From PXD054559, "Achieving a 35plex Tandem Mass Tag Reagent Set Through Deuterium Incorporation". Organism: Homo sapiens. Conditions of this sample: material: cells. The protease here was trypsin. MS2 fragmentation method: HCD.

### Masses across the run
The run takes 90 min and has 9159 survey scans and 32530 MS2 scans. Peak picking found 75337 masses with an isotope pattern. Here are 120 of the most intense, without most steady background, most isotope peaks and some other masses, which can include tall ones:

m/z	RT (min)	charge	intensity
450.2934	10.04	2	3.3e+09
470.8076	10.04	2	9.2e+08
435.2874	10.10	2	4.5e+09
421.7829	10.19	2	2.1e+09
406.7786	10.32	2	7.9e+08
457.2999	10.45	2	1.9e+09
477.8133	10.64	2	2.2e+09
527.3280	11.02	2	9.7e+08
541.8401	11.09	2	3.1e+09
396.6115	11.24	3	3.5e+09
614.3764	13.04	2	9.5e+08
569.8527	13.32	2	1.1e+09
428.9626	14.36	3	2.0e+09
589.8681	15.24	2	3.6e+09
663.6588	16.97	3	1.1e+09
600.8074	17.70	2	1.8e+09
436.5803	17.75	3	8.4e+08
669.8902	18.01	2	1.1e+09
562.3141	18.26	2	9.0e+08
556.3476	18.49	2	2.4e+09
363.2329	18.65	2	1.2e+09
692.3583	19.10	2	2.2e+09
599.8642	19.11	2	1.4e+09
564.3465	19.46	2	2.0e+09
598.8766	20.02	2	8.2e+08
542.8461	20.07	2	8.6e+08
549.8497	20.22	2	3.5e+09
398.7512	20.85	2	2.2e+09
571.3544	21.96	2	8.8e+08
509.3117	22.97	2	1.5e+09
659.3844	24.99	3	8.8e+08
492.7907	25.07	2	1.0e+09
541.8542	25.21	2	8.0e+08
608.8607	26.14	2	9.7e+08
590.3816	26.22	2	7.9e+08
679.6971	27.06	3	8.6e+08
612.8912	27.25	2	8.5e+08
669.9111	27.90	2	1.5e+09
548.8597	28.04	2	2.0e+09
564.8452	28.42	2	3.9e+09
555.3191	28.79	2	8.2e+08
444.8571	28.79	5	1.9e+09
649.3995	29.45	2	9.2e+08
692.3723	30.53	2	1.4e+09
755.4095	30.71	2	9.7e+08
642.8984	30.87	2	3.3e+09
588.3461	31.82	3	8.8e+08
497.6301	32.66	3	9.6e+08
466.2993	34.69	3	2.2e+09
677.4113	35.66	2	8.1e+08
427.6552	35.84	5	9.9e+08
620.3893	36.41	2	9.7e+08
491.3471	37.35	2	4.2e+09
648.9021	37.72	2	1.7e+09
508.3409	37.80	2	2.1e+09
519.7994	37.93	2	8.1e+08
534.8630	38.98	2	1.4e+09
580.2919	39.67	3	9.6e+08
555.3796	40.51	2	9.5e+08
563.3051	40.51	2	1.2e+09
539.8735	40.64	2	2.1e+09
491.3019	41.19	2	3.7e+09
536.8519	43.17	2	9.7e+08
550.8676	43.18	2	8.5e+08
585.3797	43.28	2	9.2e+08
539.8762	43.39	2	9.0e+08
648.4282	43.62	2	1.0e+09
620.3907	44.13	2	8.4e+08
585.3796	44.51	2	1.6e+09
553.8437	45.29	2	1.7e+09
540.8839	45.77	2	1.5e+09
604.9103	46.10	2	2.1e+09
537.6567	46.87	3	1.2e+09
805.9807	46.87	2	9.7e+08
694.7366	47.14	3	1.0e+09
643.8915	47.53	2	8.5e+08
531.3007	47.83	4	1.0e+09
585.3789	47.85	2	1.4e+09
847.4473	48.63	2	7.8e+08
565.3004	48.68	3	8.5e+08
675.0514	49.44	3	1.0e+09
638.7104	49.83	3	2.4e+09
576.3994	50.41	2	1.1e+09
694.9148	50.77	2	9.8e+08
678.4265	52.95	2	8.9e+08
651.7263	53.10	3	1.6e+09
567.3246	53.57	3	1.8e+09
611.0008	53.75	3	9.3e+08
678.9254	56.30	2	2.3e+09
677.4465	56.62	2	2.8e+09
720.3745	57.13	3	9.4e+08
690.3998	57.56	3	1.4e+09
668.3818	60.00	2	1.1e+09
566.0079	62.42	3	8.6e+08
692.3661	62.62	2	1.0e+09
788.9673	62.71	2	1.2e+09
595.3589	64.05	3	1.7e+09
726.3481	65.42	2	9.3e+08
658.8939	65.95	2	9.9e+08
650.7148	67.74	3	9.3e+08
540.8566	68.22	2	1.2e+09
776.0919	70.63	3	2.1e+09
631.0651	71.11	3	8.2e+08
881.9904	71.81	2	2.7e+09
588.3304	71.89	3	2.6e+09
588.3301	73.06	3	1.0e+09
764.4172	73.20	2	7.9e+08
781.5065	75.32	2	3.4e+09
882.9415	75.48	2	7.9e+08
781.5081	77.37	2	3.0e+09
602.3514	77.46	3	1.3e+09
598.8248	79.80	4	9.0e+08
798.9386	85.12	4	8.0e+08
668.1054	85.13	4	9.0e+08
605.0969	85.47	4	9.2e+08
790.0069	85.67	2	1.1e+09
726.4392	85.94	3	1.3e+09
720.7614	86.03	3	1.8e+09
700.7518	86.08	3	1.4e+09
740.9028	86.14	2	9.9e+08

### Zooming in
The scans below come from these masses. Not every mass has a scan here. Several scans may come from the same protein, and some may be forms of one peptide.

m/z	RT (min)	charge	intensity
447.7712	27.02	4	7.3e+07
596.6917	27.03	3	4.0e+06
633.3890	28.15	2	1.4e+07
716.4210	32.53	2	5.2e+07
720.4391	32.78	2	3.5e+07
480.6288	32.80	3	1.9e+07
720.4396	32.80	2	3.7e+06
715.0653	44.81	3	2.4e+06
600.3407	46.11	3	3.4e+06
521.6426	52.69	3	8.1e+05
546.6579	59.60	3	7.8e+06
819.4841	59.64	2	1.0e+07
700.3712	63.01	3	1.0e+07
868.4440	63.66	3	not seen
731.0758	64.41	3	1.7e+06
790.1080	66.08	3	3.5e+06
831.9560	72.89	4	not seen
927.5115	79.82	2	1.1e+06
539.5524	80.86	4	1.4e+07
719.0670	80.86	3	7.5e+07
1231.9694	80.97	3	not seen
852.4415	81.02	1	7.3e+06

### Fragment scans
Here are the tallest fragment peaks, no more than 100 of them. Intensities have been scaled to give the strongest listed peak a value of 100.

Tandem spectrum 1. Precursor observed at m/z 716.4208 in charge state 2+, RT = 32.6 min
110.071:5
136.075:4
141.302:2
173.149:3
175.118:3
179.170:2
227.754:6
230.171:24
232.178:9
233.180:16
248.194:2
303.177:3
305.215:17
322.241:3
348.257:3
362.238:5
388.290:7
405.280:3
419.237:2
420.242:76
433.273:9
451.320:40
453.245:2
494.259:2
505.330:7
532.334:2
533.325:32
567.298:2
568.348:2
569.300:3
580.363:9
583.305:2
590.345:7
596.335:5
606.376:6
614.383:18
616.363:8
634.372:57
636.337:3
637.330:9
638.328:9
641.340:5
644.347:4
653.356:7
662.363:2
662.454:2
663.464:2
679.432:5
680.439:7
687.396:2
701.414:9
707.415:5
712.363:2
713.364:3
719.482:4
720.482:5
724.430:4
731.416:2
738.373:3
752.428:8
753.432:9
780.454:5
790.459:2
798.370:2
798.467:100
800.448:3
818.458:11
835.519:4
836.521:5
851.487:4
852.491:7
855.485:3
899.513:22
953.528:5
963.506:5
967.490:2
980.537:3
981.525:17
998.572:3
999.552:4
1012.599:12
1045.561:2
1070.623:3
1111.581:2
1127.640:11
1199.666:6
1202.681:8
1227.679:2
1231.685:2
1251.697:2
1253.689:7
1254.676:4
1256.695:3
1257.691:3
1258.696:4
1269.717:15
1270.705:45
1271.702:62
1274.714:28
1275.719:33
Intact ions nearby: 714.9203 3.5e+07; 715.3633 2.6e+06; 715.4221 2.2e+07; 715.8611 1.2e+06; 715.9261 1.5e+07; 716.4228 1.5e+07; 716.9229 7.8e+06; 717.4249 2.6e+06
Peptide matches:
* (tmtpro)-DITPSYK(tmtpro) (almost certain, 99%)
Peaks accounted for: 136.075: immonium Y; 305.215: tag ion; 420.242: b1; 451.320: y1; 505.330: a2; 533.325: b2; 606.376: a3; 614.383: y2; 616.363: b3-H2O; 634.372: b3; 701.414: y3; 707.415: prec-H2O²⁺; 780.454: y4-H2O; 790.459: a5; 798.467: y4; 800.448: b5-H2O; 818.458: b5; 899.513: y5; 953.528: a6; 963.506: b6-H2O; 981.525: b6; 1012.599: y6

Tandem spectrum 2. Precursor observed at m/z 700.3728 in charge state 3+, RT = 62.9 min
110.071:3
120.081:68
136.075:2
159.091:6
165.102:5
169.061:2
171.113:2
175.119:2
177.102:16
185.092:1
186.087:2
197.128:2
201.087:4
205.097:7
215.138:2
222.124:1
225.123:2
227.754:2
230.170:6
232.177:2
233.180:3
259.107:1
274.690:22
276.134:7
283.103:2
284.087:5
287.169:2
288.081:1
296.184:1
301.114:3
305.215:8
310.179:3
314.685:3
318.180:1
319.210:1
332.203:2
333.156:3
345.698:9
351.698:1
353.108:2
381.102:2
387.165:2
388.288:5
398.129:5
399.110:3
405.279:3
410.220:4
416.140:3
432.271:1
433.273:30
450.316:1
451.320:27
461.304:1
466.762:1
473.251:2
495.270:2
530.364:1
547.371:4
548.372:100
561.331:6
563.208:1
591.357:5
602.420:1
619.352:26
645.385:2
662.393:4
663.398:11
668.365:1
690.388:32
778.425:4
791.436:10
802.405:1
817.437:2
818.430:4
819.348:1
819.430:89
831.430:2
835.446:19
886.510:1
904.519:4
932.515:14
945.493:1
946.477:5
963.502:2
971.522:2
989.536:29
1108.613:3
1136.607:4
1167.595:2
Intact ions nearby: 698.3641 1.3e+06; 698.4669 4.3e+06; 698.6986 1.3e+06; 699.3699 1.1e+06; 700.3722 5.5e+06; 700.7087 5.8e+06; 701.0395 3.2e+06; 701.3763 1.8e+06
Peptide matches:
* (tmtpro)-QWAEIGFQGDDPK(tmtpro) (almost certain, 99%)
Peaks accounted for: 120.081: immonium F; 159.091: immonium W; 171.113: IG internal; 177.102: GF-CO internal; 186.087: QG internal; 201.087: AE internal; 205.097: GF internal; 274.690: y2²⁺; 276.134: FQ internal; 288.081: GDD internal; 301.114: QGD internal; 305.215: tag ion; 318.180: IGF internal; 332.203: y3²⁺; 333.156: GFQ internal; 387.165: WAE internal; 405.279: a1; 416.140: QGDD internal; 433.273: b1; 451.320: y1; 473.251: y6-H2O²⁺; 530.364: y2-H2O; 548.372: y2; 591.357: a2; 619.352: b2; 645.385: y3-H2O; 662.393: a3; 663.398: y3; 690.388: b3; 778.425: y4; 791.436: a4; 802.405: b4-NH3; 817.437: y5-H2O; 819.430: b4; 835.446: y5; 904.519: a5; 932.515: b5; 945.493: y6-H2O; 946.477: y6-NH3; 963.502: y6; 971.522: b6-H2O; 989.536: b6; 1108.613: a7; 1136.607: b7; 1167.595: y8

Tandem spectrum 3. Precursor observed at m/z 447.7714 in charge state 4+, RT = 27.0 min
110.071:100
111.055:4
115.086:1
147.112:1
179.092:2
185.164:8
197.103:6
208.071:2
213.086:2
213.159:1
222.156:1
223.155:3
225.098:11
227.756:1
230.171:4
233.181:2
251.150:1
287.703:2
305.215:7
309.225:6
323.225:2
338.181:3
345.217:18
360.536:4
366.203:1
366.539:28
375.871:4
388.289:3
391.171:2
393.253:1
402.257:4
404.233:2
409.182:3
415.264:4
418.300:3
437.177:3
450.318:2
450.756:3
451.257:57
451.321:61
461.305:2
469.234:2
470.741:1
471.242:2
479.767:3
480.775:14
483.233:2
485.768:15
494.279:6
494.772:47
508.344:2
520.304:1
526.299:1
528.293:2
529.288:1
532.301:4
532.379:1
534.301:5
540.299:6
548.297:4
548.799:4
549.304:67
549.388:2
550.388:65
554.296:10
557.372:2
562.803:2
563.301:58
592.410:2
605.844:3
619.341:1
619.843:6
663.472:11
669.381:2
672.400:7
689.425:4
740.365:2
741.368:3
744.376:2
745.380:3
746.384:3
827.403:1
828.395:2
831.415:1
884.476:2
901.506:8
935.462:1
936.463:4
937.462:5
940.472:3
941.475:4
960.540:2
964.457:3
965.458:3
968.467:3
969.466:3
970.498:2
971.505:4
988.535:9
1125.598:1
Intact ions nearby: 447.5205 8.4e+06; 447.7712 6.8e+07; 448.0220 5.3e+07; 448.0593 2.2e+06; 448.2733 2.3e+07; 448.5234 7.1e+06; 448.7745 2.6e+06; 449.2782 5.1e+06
Peptide matches:
* (tmtpro)-LRDPDSHIVK(tmtpro) (almost certain, 99%)
Peaks accounted for: 110.071: immonium H; 185.164: IV-CO internal; 197.103: SH-CO internal; 213.086: DP internal; 213.159: IV internal; 223.155: HI-CO internal; 225.098: SH internal; 251.150: HI internal; 287.703: b2²⁺; 305.215: tag ion; 338.181: SHI internal; 345.217: b3²⁺; 375.871: b7³⁺; 418.300: b1; 437.177: PDSH internal; 451.257: b5²⁺; 451.321: y1; 485.768: b6-H2O²⁺; 494.772: b6²⁺; 532.379: y2-H2O; 550.388: y2; 554.296: b7-H2O²⁺; 557.372: b2-NH3; 563.301: b7²⁺; 619.843: b8²⁺; 663.472: y3; 669.381: b9²⁺; 672.400: b3-NH3; 689.425: b3; 884.476: b5-NH3; 901.506: b5; 960.540: a6; 971.505: b6-NH3; 988.535: b6; 1125.598: b7

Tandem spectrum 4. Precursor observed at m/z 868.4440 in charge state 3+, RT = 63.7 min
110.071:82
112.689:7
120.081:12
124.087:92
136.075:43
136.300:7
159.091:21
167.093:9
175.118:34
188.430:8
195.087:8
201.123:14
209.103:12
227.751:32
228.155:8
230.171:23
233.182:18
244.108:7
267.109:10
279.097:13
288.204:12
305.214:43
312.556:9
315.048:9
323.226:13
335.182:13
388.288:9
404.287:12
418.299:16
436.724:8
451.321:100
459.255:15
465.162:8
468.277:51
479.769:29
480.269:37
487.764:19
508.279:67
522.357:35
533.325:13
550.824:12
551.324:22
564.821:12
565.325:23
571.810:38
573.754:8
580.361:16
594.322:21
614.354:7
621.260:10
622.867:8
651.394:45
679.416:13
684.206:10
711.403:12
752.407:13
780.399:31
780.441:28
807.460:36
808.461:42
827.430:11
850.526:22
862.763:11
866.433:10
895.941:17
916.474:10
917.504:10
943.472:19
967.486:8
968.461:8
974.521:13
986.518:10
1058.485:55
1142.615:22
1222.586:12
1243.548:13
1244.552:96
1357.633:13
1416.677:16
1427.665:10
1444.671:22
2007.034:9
Peptide matches: no reliable match

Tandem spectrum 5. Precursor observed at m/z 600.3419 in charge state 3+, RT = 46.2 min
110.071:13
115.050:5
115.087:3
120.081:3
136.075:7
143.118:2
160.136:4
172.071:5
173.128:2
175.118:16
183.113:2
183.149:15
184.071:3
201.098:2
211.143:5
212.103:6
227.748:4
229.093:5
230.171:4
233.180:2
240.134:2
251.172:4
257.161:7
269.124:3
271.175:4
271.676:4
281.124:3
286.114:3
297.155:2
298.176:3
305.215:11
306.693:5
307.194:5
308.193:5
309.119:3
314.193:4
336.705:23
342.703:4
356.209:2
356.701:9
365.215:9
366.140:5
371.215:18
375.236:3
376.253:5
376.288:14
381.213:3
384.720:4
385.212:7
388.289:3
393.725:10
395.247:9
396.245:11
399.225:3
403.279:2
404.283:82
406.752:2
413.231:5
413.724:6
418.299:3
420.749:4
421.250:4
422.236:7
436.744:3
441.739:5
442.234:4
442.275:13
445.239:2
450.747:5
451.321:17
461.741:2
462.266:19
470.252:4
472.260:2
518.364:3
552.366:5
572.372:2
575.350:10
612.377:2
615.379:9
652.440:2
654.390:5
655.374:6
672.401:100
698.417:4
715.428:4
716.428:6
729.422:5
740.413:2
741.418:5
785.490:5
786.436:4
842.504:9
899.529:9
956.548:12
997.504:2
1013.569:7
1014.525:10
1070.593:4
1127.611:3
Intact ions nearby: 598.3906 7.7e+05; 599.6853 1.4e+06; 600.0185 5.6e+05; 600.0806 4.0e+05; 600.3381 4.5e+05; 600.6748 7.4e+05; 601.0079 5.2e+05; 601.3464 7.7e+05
Peptide matches:
* (tmtpro)-VPNGGGGGGGLPISTVR (almost certain, 99%)
Peaks accounted for: 115.050: GG internal; 172.071: NG internal; 175.118: y1; 183.149: LP-CO internal; 211.143: LP internal; 212.103: PN internal; 229.093: NGG internal; 257.161: y2-NH3; 269.124: PNG internal; 286.114: NGGG internal; 298.176: PIS internal; 305.215: tag ion; 336.705: y6²⁺; 375.236: y3; 376.288: a1; 399.225: PIST internal; 404.283: b1; 445.239: y4-NH3; 462.266: y4; 575.350: y5; 615.379: b3; 654.390: b4-H2O; 655.374: b4-NH3; 672.401: b4; 729.422: b5; 785.490: y7; 786.436: b6; 842.504: y8; 899.529: y9; 956.548: y10; 997.504: b10-NH3; 1013.569: y11; 1014.525: b10; 1070.593: y12; 1127.611: b11

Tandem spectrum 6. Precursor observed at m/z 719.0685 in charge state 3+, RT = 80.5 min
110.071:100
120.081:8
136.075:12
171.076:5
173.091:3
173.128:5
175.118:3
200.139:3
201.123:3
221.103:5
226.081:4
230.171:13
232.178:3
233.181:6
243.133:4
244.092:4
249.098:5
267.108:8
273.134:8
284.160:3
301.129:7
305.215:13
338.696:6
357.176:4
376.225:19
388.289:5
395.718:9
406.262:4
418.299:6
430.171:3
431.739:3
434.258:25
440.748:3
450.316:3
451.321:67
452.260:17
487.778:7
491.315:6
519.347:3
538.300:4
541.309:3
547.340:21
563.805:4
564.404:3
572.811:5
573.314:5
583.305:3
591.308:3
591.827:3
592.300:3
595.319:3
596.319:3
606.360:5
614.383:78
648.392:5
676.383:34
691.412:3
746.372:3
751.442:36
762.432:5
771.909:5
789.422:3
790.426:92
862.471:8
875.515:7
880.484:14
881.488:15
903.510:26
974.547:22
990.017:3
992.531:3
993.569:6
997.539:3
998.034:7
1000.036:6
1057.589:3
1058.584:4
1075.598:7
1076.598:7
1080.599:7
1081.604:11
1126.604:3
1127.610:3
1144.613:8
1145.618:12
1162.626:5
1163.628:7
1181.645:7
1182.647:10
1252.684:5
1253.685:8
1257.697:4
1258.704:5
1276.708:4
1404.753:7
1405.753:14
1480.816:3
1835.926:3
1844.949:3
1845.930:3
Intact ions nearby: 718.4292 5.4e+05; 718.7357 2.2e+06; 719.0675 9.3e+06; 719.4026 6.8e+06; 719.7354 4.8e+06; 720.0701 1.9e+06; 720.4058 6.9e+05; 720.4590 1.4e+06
Peptide matches:
* (tmtpro)-ELENLATSLEHYK(tmtpro) (almost certain, 99%)
Peaks accounted for: 110.071: immonium H; 136.075: immonium Y; 173.091: AT internal; 173.128: SL-CO internal; 201.123: SL internal; 226.081: EN-H2O internal; 243.133: LE internal; 244.092: EN internal; 249.098: EH-H2O internal; 267.108: EH internal; 273.134: HY-CO internal; 301.129: HY internal; 305.215: tag ion; 357.176: LEN internal; 376.225: y3²⁺; 406.262: a1; 430.171: EHY internal; 431.739: y4-H2O²⁺; 434.258: b1; 440.748: y4²⁺; 451.321: y1; 519.347: a2; 547.340: b2; 614.383: y2; 648.392: a3; 676.383: b3; 751.442: y3; 762.432: a4; 790.426: b4; 862.471: y4-H2O; 875.515: a5; 880.484: y4; 881.488: y4 isotope; 903.510: b5; 974.547: b6; 993.569: y5; 1057.589: b7-H2O; 1058.584: b7-H2O isotope; 1075.598: b7; 1076.598: b7 isotope; 1080.599: y6; 1144.613: b8-H2O; 1162.626: b8; 1163.628: y7-H2O; 1181.645: y7; 1182.647: y7 isotope; 1252.684: y8; 1257.697: b9-H2O; 1258.704: b9-H2O isotope; 1404.753: b10

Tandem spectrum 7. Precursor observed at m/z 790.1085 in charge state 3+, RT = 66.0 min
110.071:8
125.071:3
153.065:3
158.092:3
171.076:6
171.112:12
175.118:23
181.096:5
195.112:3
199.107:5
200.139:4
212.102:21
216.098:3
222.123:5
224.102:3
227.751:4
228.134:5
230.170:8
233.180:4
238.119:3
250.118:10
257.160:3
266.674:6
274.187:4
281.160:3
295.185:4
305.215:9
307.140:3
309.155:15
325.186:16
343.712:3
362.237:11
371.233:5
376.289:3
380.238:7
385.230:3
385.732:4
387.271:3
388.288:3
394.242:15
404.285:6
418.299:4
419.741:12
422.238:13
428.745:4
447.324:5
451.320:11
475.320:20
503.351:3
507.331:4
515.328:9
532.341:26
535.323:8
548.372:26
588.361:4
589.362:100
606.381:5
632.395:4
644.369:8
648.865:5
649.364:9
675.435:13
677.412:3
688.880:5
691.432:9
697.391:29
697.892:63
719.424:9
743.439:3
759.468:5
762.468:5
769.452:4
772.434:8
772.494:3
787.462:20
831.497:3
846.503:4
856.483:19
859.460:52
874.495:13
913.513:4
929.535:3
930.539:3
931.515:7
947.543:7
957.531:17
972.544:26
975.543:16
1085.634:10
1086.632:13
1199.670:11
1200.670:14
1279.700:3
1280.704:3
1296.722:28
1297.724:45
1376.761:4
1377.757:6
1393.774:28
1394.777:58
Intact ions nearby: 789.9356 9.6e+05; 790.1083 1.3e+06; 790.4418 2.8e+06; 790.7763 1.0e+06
Peptide matches:
* (tmtpro)-GLGGPTSTPPNLISQEQLVR (almost certain, 99%)
Peaks accounted for: 158.092: y1-NH3; 171.112: LG internal; 175.118: y1; 181.096: PT-H2O internal; 195.112: PP internal; 199.107: PT internal; 200.139: NL-CO internal; 212.102: PN internal; 216.098: SQ internal; 228.134: NL internal; 257.160: y2-NH3; 274.187: y2; 305.215: tag ion; 309.155: PPN internal; 325.186: PNL internal; 362.237: b1; 387.271: y3; 422.238: PPNL internal; 447.324: a2; 475.320: b2; 515.328: y4; 532.341: b3; 535.323: PPNLI internal; 589.362: b4; 644.369: y5; 648.865: y11²⁺; 688.880: y12-NH3²⁺; 697.391: y12²⁺; 759.468: a6; 769.452: b6-H2O; 772.434: y6; 787.462: b6; 846.503: a7; 856.483: b7-H2O; 859.460: y7; 874.495: b7; 947.543: a8; 957.531: b8-H2O; 972.544: y8; 975.543: b8; 1085.634: y9; 1086.632: y9 isotope; 1199.670: y10; 1200.670: y10 isotope; 1279.700: y11-NH3; 1280.704: y11-NH3 isotope; 1296.722: y11; 1376.761: y12-NH3; 1377.757: y12-NH3 isotope; 1393.774: y12

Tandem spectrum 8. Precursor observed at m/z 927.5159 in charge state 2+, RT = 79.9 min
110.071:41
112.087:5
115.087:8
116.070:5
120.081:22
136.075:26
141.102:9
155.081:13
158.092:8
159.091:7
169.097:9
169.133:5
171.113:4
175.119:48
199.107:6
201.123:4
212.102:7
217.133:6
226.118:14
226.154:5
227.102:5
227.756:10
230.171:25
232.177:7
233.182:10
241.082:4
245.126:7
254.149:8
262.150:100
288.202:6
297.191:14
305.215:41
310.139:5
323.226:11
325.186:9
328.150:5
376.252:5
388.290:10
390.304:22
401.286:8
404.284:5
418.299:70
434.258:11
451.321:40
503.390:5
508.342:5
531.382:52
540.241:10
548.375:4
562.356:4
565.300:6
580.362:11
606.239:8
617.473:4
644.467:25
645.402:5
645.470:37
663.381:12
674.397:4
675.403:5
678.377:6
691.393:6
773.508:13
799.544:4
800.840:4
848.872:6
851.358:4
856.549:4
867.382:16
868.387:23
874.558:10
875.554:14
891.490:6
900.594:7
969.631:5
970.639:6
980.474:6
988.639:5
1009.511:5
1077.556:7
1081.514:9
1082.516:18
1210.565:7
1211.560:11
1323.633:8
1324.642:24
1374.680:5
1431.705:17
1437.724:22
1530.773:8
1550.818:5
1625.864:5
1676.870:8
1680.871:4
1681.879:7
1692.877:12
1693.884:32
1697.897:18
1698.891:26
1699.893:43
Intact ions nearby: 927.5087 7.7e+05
Peptide matches:
* (tmtpro)-LILETLPTEYDSR (almost certain, 99%)
Peaks accounted for: 112.087: immonium R-NH3; 136.075: immonium Y; 158.092: y1-NH3; 175.119: y1; 245.126: y2-NH3; 262.150: y2; 305.215: tag ion; 310.139: PTE-H2O internal; 328.150: PTE internal; 390.304: a1; 418.299: b1; 503.390: a2; 531.382: b2; 540.241: y4; 606.239: PTEYD internal; 644.467: b3; 773.508: b4; 856.549: b5-H2O; 867.382: y7; 874.558: b5; 969.631: b6-H2O; 980.474: y8; 1081.514: y9; 1210.565: y10; 1211.560: y10 isotope; 1323.633: y11

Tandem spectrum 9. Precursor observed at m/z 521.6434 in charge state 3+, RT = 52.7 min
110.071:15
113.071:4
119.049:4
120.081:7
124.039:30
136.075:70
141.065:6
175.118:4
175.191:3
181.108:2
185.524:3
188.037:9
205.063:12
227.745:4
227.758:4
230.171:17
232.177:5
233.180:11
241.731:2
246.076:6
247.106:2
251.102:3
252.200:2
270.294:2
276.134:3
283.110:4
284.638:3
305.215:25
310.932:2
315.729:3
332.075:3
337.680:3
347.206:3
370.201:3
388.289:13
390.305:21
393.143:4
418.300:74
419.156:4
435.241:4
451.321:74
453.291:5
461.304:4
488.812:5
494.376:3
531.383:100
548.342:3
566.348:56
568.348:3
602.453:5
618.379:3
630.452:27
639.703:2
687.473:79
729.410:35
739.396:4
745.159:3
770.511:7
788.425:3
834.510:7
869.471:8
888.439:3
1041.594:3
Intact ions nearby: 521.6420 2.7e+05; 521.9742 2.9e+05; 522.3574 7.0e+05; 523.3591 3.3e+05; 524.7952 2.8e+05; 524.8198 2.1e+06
Peptide matches:
* (tmtpro)-ILVGM(ox)YDK(tmtpro) (almost certain, 99%)
Peaks accounted for: 136.075: immonium Y; 205.063: GM(ox) internal; 305.215: tag ion; 390.305: a1; 418.300: b1; 451.321: y1; 531.383: b2; 548.342: y2-H2O; 566.348: y2; 602.453: a3; 630.452: b3; 687.473: b4; 729.410: y3; 770.511: b5-CH4SO; 834.510: b5; 869.471: y5-CH4SO

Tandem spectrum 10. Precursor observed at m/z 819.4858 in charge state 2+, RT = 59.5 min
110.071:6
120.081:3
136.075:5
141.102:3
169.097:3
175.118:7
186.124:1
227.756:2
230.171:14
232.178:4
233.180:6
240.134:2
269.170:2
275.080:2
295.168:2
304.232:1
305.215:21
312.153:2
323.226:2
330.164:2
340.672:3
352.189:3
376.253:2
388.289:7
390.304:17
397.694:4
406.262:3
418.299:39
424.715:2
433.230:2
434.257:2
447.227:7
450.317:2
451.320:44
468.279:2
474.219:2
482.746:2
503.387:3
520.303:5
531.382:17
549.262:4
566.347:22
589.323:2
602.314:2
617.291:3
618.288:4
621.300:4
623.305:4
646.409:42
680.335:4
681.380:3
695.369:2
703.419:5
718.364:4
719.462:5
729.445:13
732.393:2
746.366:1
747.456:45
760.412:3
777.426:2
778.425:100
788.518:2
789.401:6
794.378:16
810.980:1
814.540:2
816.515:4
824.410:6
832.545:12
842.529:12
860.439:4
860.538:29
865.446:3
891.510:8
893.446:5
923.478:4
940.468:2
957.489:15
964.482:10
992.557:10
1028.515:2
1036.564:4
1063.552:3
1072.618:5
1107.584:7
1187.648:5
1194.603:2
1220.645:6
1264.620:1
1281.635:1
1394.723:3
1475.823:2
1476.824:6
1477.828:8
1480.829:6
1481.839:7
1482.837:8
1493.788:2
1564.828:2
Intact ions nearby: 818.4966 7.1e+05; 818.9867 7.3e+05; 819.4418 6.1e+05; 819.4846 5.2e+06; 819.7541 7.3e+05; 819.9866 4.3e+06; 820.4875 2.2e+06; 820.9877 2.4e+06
Peptide matches:
* (tmtpro)-LIDTIPDDK(tmtpro) (almost certain, 99%)
Peaks accounted for: 305.215: tag ion; 312.153: IDT-H2O internal; 330.164: IDT internal; 390.304: a1; 418.299: b1; 451.320: y1; 503.387: a2; 531.382: b2; 566.347: y2; 646.409: b3; 681.380: y3; 719.462: a4; 729.445: b4-H2O; 747.456: b4; 760.412: y4-H2O; 778.425: y4; 832.545: a5; 842.529: b5-H2O; 860.538: b5; 891.510: y5; 992.557: y6; 1072.618: b7; 1107.584: y7; 1187.648: b8

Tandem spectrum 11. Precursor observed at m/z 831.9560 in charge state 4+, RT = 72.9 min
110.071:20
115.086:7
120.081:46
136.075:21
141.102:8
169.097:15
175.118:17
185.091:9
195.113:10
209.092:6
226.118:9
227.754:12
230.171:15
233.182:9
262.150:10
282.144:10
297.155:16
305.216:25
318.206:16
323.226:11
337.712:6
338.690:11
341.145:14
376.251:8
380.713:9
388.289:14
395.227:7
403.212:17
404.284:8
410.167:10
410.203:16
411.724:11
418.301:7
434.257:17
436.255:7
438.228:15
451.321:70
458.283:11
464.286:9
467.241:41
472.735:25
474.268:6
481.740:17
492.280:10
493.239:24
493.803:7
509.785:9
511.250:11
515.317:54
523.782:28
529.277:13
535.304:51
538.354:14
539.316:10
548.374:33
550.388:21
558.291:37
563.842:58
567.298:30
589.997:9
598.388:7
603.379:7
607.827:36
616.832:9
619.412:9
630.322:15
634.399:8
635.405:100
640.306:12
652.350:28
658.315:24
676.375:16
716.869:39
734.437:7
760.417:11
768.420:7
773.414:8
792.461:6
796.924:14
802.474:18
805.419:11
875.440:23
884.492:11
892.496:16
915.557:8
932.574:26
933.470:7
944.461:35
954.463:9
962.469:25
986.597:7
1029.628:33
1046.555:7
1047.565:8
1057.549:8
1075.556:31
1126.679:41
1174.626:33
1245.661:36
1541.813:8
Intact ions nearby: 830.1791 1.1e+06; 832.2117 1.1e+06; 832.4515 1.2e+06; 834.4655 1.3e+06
Peptide matches:
* (tmtpro)-ETPQDSLVAPAQPPSQTFPPPSLPSK(tmtpro) (almost certain, 99%)
Peaks accounted for: 120.081: immonium F; 141.102: AP-CO internal; 169.097: AP internal; 185.091: PS internal; 195.113: PP internal; 226.118: PQ internal; 282.144: PPS internal; 297.155: PAQ internal; 305.216: tag ion; 318.206: y3²⁺; 341.145: PQD internal; 395.227: PPSL internal; 410.203: QPPS internal; 434.257: b1; 451.321: y1; 492.280: PPPSL internal; 511.250: PPSQT internal; 515.317: y7²⁺; 535.304: b2; 538.354: y2; 563.842: y8²⁺; 635.405: y3; 658.315: PPSQTF internal; 760.417: b4; 875.440: b5; 892.496: y14²⁺; 932.574: y6; 944.461: b6-H2O; 962.469: b6; 1029.628: y7; 1047.565: a7; 1057.549: b7-H2O; 1075.556: b7; 1126.679: y8; 1174.626: b8; 1245.661: b9; 1541.813: b12

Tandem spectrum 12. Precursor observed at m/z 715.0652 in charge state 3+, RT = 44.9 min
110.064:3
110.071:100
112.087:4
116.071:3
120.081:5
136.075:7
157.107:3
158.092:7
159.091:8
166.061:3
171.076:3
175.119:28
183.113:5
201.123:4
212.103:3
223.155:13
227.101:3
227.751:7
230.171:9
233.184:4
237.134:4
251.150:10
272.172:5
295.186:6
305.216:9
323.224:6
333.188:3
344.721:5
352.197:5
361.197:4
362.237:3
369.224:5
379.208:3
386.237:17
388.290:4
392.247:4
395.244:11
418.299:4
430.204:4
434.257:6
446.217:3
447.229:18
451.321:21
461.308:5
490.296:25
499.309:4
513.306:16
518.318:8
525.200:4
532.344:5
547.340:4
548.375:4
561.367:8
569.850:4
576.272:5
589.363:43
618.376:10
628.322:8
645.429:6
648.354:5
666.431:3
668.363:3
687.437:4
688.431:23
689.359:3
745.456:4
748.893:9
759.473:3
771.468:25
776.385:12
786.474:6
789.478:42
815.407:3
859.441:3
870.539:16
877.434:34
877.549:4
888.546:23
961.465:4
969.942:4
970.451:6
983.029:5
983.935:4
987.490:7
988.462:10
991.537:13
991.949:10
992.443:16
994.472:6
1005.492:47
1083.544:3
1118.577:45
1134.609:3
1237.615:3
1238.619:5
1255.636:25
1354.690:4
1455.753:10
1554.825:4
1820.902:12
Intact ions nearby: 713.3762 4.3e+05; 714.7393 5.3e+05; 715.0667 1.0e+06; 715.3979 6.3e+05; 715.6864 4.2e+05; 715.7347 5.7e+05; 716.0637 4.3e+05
Peptide matches:
* (tmtpro)-GQVVTVHLQTSLENGTR (almost certain, 99%)
Peaks accounted for: 110.071: immonium H; 112.087: immonium R-NH3; 157.107: y1-H2O; 158.092: y1-NH3; 175.119: y1; 183.113: VT-H2O internal; 201.123: VT internal; 223.155: HL-CO internal; 237.134: VH internal; 251.150: HL internal; 305.216: tag ion; 333.188: y3; 362.237: b1; 379.208: HLQ internal; 430.204: y4-NH3; 447.229: y4; 490.296: b2; 513.306: b7²⁺; 561.367: a3; 569.850: b8²⁺; 576.272: y5; 589.363: b3; 628.322: y11²⁺; 688.431: b4; 689.359: y6; 771.468: b5-H2O; 776.385: y7; 789.478: b5; 870.539: b6-H2O; 877.434: y8; 888.546: b6; 987.490: y9-H2O; 988.462: y9-NH3; 1005.492: y9; 1118.577: y10; 1237.615: y11-H2O; 1238.619: y11-NH3; 1255.636: y11; 1354.690: y12; 1455.753: y13; 1554.825: y14

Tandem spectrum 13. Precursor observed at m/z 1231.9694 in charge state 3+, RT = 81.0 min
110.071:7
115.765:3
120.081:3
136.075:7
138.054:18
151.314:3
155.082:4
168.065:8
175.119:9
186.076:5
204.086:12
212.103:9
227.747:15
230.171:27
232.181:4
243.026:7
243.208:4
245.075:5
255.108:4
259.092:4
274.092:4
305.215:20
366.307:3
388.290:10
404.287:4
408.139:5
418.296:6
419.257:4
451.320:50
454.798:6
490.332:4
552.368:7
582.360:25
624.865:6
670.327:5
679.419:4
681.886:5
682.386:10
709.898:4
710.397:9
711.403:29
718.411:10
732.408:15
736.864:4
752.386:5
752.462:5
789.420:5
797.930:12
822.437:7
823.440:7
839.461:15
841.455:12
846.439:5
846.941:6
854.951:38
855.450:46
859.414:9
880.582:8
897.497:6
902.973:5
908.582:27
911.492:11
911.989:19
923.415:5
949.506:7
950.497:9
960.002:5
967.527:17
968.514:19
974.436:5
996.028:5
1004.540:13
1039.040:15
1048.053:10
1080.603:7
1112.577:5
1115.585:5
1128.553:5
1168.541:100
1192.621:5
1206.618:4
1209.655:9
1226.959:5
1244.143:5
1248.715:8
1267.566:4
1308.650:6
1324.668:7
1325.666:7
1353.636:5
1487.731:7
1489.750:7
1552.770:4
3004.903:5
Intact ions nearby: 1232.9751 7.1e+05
Peptide matches:
* (tmtpro)-NGK(tmtpro)PENNTMNINASIYDEIQQEMK(tmtpro) (almost certain, 99%)
Peaks accounted for: 136.075: immonium Y; 245.075: DE internal; 305.215: tag ion; 408.139: YDE internal; 419.257: b1; 451.320: y1; 454.798: b3²⁺; 490.332: GK(tmtpro) internal; 582.360: y2; 624.865: b6²⁺; 681.886: b7²⁺; 711.403: y3; 732.408: b8²⁺; 789.420: b9-NH3²⁺; 797.930: b9²⁺; 822.437: y4-NH3; 823.440: y4-NH3 isotope; 839.461: y4; 846.439: b10-NH3²⁺; 846.941: b10-NH3²⁺ isotope; 854.951: b10²⁺; 855.450: b10²⁺ isotope; 880.582: a3; 902.973: b11-NH3²⁺; 908.582: b3; 911.492: b11²⁺; 911.989: b11²⁺ isotope; 949.506: y5-H2O; 950.497: y5-NH3; 960.002: b12-NH3²⁺; 967.527: y5; 968.514: b12²⁺; 1039.040: b14-NH3²⁺; 1080.603: y6; 1192.621: y7-NH3; 1209.655: y7; 1248.715: b6; 1324.668: y8; 1325.666: y8 isotope; 1487.731: y9

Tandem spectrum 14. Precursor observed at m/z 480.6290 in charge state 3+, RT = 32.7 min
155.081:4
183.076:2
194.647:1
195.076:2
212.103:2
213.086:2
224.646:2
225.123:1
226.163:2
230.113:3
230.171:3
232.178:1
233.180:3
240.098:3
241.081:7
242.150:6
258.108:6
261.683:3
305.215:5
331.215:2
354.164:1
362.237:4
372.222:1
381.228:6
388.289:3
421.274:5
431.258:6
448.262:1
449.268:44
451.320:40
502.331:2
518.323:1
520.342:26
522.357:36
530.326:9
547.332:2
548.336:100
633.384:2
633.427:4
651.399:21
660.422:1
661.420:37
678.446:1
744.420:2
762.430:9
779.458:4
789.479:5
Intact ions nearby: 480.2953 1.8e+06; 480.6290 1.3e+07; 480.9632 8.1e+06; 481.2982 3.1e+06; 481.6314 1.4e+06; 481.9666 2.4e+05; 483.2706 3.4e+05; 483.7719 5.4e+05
Peptide matches:
* (tmtpro)-GSVLQEAK(tmtpro) (almost certain, 99%)
Peaks accounted for: 226.163: y1²⁺; 230.113: QE-CO internal; 240.098: QE-H2O internal; 242.150: LQ internal; 258.108: QE internal; 261.683: y2²⁺; 305.215: tag ion; 362.237: b1; 381.228: y4-H2O²⁺; 421.274: a2; 431.258: b2-H2O; 449.268: b2; 451.320: y1; 520.342: a3; 522.357: y2; 530.326: b3-H2O; 548.336: b3; 633.384: y3-H2O; 633.427: a4; 651.399: y3; 661.420: b4; 762.430: y4-NH3; 779.458: y4; 789.479: b5

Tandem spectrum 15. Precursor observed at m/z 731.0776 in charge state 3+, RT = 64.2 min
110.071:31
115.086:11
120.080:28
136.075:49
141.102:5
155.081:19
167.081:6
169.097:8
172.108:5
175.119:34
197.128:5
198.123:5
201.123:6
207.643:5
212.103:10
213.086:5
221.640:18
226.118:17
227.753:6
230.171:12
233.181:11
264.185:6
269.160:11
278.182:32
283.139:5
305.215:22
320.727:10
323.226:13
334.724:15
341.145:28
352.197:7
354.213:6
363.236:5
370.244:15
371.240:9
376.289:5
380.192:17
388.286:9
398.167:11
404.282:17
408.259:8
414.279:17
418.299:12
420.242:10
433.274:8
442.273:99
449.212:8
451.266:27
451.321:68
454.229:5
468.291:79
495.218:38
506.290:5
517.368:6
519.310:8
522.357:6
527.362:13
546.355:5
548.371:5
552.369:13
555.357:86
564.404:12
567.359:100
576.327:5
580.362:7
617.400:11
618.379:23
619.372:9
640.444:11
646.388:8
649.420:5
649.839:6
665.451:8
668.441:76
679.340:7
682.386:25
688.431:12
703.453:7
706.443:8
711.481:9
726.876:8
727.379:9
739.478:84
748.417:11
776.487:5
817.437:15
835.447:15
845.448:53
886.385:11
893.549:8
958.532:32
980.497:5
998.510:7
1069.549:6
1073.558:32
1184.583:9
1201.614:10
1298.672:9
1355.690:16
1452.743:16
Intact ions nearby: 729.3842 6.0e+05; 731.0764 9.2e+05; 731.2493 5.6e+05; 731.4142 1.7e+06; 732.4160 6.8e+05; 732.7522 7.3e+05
Peptide matches:
* (tmtpro)-HLLAPGPQDIYDVPPVR (almost certain, 99%)
Peaks accounted for: 110.071: immonium H; 136.075: immonium Y; 141.102: AP-CO internal; 155.081: PG internal; 169.097: AP internal; 175.119: y1; 197.128: VP internal; 198.123: PQ-CO internal; 221.640: b1²⁺; 226.118: PQ internal; 278.182: b2²⁺; 283.139: GPQ internal; 305.215: tag ion; 334.724: b3²⁺; 341.145: PQD internal; 354.213: y3-NH3; 370.244: b4²⁺; 371.240: y3; 380.192: PGPQ internal; 398.167: GPQD internal; 414.279: a1; 442.273: b1; 451.266: y4-NH3; 454.229: PQDI internal; 468.291: y4; 495.218: PGPQD internal; 527.362: a2; 555.357: b2; 567.359: y5; 640.444: a3; 649.839: y11²⁺; 668.441: b3; 682.386: y6; 711.481: a4; 726.876: y13²⁺; 727.379: y13²⁺ isotope; 739.478: b4; 845.448: y7; 893.549: b6; 958.532: y8; 1073.558: y9; 1184.583: y10-NH3; 1201.614: y10; 1298.672: y11; 1355.690: y12; 1452.743: y13

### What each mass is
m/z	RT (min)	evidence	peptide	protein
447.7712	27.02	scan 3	(tmtpro)-LRDPDSHIVK(tmtpro)	KIFBP
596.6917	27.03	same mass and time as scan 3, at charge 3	(tmtpro)-LRDPDSHIVK(tmtpro)	KIFBP
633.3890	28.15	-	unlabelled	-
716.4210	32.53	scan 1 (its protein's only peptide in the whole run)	(tmtpro)-DITPSYK(tmtpro)	NOC3L (rests on one peptide)
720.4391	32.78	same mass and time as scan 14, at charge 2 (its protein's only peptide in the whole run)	(tmtpro)-GSVLQEAK(tmtpro)	SCARB1 (or a close relative) (rests on one peptide)
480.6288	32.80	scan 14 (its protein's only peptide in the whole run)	(tmtpro)-GSVLQEAK(tmtpro)	SCARB1 (or a close relative) (rests on one peptide)
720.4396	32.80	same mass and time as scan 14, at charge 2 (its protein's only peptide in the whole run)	(tmtpro)-GSVLQEAK(tmtpro)	SCARB1 (or a close relative) (rests on one peptide)
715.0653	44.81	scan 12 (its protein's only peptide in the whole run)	(tmtpro)-GQVVTVHLQTSLENGTR	FKBP8 (rests on one peptide)
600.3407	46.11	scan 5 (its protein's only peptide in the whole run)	(tmtpro)-VPNGGGGGGGLPISTVR	CDK4 (rests on one peptide)
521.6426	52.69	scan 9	(tmtpro)-ILVGM(ox)YDK(tmtpro)	BCAR1
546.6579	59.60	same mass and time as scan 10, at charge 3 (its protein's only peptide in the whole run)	(tmtpro)-LIDTIPDDK(tmtpro)	BLM (rests on one peptide)
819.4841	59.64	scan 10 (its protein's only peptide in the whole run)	(tmtpro)-LIDTIPDDK(tmtpro)	BLM (rests on one peptide)
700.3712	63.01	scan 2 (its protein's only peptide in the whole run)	(tmtpro)-QWAEIGFQGDDPK(tmtpro)	ELMOD2 (rests on one peptide)
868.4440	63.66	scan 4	unlabelled	-
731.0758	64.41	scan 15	(tmtpro)-HLLAPGPQDIYDVPPVR	BCAR1
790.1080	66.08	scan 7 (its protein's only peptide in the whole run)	(tmtpro)-GLGGPTSTPPNLISQEQLVR	GPAM (rests on one peptide)
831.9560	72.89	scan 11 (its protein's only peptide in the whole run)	(tmtpro)-ETPQDSLVAPAQPPSQTFPPPSLPSK(tmtpro)	AFF1 (rests on one peptide)
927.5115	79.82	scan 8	(tmtpro)-LILETLPTEYDSR	PSMC3
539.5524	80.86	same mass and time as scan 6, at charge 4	(tmtpro)-ELENLATSLEHYK(tmtpro)	KIFBP
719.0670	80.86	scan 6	(tmtpro)-ELENLATSLEHYK(tmtpro)	KIFBP
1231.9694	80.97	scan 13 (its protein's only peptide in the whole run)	(tmtpro)-NGK(tmtpro)PENNTMNINASIYDEIQQEMK(tmtpro)	SATB1 (rests on one peptide)
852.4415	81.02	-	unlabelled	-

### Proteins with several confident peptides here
- Scans 3 and 6: 2 peptides of KIF-binding protein (KIFBP, Q96EK5). These scans cover residues 495-504 and 565-577 of its 621 residues.
- Scans 9 and 15: 2 peptides of Breast cancer anti-estrogen resistance protein 1 (BCAR1, P56945). These scans cover residues 62-69 and 239-255 of its 870 residues.